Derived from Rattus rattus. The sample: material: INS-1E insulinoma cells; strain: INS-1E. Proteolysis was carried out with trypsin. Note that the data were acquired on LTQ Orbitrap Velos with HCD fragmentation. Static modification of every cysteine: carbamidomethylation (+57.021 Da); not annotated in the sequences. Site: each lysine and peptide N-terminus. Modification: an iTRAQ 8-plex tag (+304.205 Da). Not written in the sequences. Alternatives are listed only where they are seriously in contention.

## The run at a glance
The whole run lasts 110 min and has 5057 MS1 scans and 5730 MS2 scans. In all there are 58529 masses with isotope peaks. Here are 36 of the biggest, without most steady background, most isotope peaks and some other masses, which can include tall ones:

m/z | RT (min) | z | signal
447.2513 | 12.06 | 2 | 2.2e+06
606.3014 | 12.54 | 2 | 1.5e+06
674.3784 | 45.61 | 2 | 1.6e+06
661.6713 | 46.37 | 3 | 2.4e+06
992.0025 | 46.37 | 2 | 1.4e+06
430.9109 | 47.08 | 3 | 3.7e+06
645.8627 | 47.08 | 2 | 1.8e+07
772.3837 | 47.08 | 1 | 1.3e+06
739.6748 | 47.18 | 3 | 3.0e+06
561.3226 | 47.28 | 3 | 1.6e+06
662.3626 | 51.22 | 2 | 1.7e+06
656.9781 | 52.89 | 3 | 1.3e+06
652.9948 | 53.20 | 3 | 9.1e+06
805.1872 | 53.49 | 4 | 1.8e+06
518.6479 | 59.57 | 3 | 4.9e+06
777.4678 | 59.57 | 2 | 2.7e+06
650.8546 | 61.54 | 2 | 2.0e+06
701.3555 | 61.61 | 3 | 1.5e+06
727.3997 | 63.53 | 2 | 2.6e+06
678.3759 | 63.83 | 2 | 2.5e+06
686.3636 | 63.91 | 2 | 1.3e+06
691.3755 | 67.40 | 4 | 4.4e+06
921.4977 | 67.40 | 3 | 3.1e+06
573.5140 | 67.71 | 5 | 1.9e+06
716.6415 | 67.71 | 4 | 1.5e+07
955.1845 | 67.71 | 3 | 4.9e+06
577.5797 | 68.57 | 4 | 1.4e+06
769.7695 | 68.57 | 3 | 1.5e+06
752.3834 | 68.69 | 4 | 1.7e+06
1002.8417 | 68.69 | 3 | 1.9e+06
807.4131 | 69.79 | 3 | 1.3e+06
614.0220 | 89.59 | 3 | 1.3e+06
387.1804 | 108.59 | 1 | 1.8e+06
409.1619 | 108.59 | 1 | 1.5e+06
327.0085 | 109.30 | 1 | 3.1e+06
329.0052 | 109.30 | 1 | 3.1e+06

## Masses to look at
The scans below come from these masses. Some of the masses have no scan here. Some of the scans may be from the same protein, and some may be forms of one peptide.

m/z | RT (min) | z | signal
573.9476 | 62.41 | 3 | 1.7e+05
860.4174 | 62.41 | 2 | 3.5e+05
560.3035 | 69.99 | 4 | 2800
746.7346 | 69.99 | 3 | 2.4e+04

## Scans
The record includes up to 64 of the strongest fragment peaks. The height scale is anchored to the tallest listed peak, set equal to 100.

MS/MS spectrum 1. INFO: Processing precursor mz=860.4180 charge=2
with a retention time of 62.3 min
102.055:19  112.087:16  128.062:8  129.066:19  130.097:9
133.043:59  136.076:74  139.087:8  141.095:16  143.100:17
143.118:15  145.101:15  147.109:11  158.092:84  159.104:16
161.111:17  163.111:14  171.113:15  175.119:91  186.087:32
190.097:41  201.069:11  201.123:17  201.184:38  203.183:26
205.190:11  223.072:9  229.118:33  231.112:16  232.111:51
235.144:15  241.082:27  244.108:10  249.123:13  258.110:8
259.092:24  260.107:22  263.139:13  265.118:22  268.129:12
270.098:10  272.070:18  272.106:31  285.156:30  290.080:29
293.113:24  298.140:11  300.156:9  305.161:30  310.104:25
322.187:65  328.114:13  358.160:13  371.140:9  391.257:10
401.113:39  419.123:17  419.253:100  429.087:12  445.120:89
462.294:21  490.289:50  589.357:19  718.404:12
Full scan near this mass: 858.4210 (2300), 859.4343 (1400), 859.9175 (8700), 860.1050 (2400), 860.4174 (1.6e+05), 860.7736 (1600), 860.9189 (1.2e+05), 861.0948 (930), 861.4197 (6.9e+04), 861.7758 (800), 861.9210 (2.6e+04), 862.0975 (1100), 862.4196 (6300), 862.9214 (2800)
Sequences that fit:
1. NAVEECVYEFR, probability 99%
Assigned peaks: immonium E at 102.055, immonium R-NH3 at 112.087, immonium C(cam) at 133.043, immonium Y at 136.076, y1-NH3 at 158.092, y1 at 175.119, internal AVE at 300.156, y2-NH3 at 305.161, y2 at 322.187, internal VEE at 358.160, a1 at 391.257, internal EEC-H2O at 401.113, internal EEC at 419.123, b1 at 419.253, a2 at 462.294, b2 at 490.289, b3 at 589.357, b4 at 718.404

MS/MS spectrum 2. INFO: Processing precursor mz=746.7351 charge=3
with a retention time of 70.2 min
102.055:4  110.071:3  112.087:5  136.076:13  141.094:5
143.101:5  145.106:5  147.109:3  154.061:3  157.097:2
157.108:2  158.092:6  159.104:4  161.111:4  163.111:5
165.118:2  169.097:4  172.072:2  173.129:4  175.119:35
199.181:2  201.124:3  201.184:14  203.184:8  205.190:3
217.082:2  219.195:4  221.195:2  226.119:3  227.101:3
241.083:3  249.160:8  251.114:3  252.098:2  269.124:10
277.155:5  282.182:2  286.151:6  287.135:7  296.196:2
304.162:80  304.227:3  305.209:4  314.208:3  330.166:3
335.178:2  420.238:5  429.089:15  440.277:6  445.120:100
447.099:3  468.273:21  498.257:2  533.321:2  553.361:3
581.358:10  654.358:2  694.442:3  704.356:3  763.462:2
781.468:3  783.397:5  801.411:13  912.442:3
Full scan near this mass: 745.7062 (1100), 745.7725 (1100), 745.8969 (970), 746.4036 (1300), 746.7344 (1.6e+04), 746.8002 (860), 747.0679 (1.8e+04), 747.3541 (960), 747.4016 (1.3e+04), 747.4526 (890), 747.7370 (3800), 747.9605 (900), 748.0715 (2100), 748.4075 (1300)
Sequences that fit:
1. YLLSLEEERPALTDER, probability 99%
Assigned peaks: immonium E at 102.055, immonium R-NH3 at 112.087, immonium Y at 136.076, y1-H2O at 157.108, y1-NH3 at 158.092, internal PA at 169.097, internal LS-CO at 173.129, y1 at 175.119, internal LS at 201.124, internal TD at 217.082, internal PAL at 282.182, y2-H2O at 286.151, y2-NH3 at 287.135, internal LLS-H2O at 296.196, y2 at 304.162, intact tag at 305.209, internal LLS at 314.208, internal SLE at 330.166, a1 at 440.277, b1 at 468.273, internal PALTD at 498.257, a2 at 553.361, b2 at 581.358, b3 at 694.442, y6 at 704.356, b4-H2O at 763.462, b4 at 781.468, y7-H2O at 783.397, y7 at 801.411

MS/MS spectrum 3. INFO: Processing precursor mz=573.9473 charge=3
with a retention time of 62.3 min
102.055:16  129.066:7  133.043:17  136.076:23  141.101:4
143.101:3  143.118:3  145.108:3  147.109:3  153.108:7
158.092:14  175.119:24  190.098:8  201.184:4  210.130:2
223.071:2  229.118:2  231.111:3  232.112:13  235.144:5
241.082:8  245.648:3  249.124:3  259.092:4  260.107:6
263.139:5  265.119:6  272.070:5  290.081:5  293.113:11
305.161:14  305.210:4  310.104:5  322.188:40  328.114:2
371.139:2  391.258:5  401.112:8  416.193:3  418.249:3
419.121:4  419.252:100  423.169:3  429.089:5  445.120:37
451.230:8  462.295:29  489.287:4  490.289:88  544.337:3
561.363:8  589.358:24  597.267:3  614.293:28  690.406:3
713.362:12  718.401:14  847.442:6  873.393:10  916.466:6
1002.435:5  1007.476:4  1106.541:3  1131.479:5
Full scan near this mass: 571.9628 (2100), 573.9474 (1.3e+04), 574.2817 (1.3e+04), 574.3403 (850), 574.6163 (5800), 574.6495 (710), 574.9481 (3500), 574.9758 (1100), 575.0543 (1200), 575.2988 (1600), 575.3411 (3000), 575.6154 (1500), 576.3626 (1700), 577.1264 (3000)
Same neutral mass as scan 1, in a different charge state and at about the same time. The peaks in common include that scan's b1, b2, b3, b4, y1 and y2.
Sequences that fit:
1. NAVEECVYEFR, probability 99%
Assigned peaks: immonium E at 102.055, immonium C(cam) at 133.043, immonium Y at 136.076, y1-NH3 at 158.092, y1 at 175.119, internal VE at 229.118, internal CV-CO at 232.112, internal VY-CO at 235.144, internal EE-H2O at 241.082, internal EE at 259.092, internal CV at 260.107, internal VY at 263.139, internal YE-CO at 265.119, internal EC-H2O at 272.070, internal EC at 290.081, internal YE at 293.113, y2-NH3 at 305.161, intact tag at 305.210, y2 at 322.188, a1 at 391.258, internal EEC-H2O at 401.112, internal EEC at 419.121, b1 at 419.252, internal CVY at 423.169, y3 at 451.230, a2 at 462.295, b2 at 490.289, a3 at 561.363, b3 at 589.358, y4-NH3 at 597.267, y4 at 614.293, a4 at 690.406, y5 at 713.362, b4 at 718.401, b5 at 847.442, y6 at 873.393, y7 at 1002.435, b6 at 1007.476, b7 at 1106.541, y8 at 1131.479

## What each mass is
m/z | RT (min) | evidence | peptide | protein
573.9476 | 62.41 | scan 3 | NAVEECVYEFR | Hsph1
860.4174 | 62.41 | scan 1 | NAVEECVYEFR | Hsph1
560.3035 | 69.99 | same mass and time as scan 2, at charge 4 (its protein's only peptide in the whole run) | YLLSLEEERPALTDER | Patl1 (rests on one peptide)
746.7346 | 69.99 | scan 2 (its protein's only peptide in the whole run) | YLLSLEEERPALTDER | Patl1 (rests on one peptide)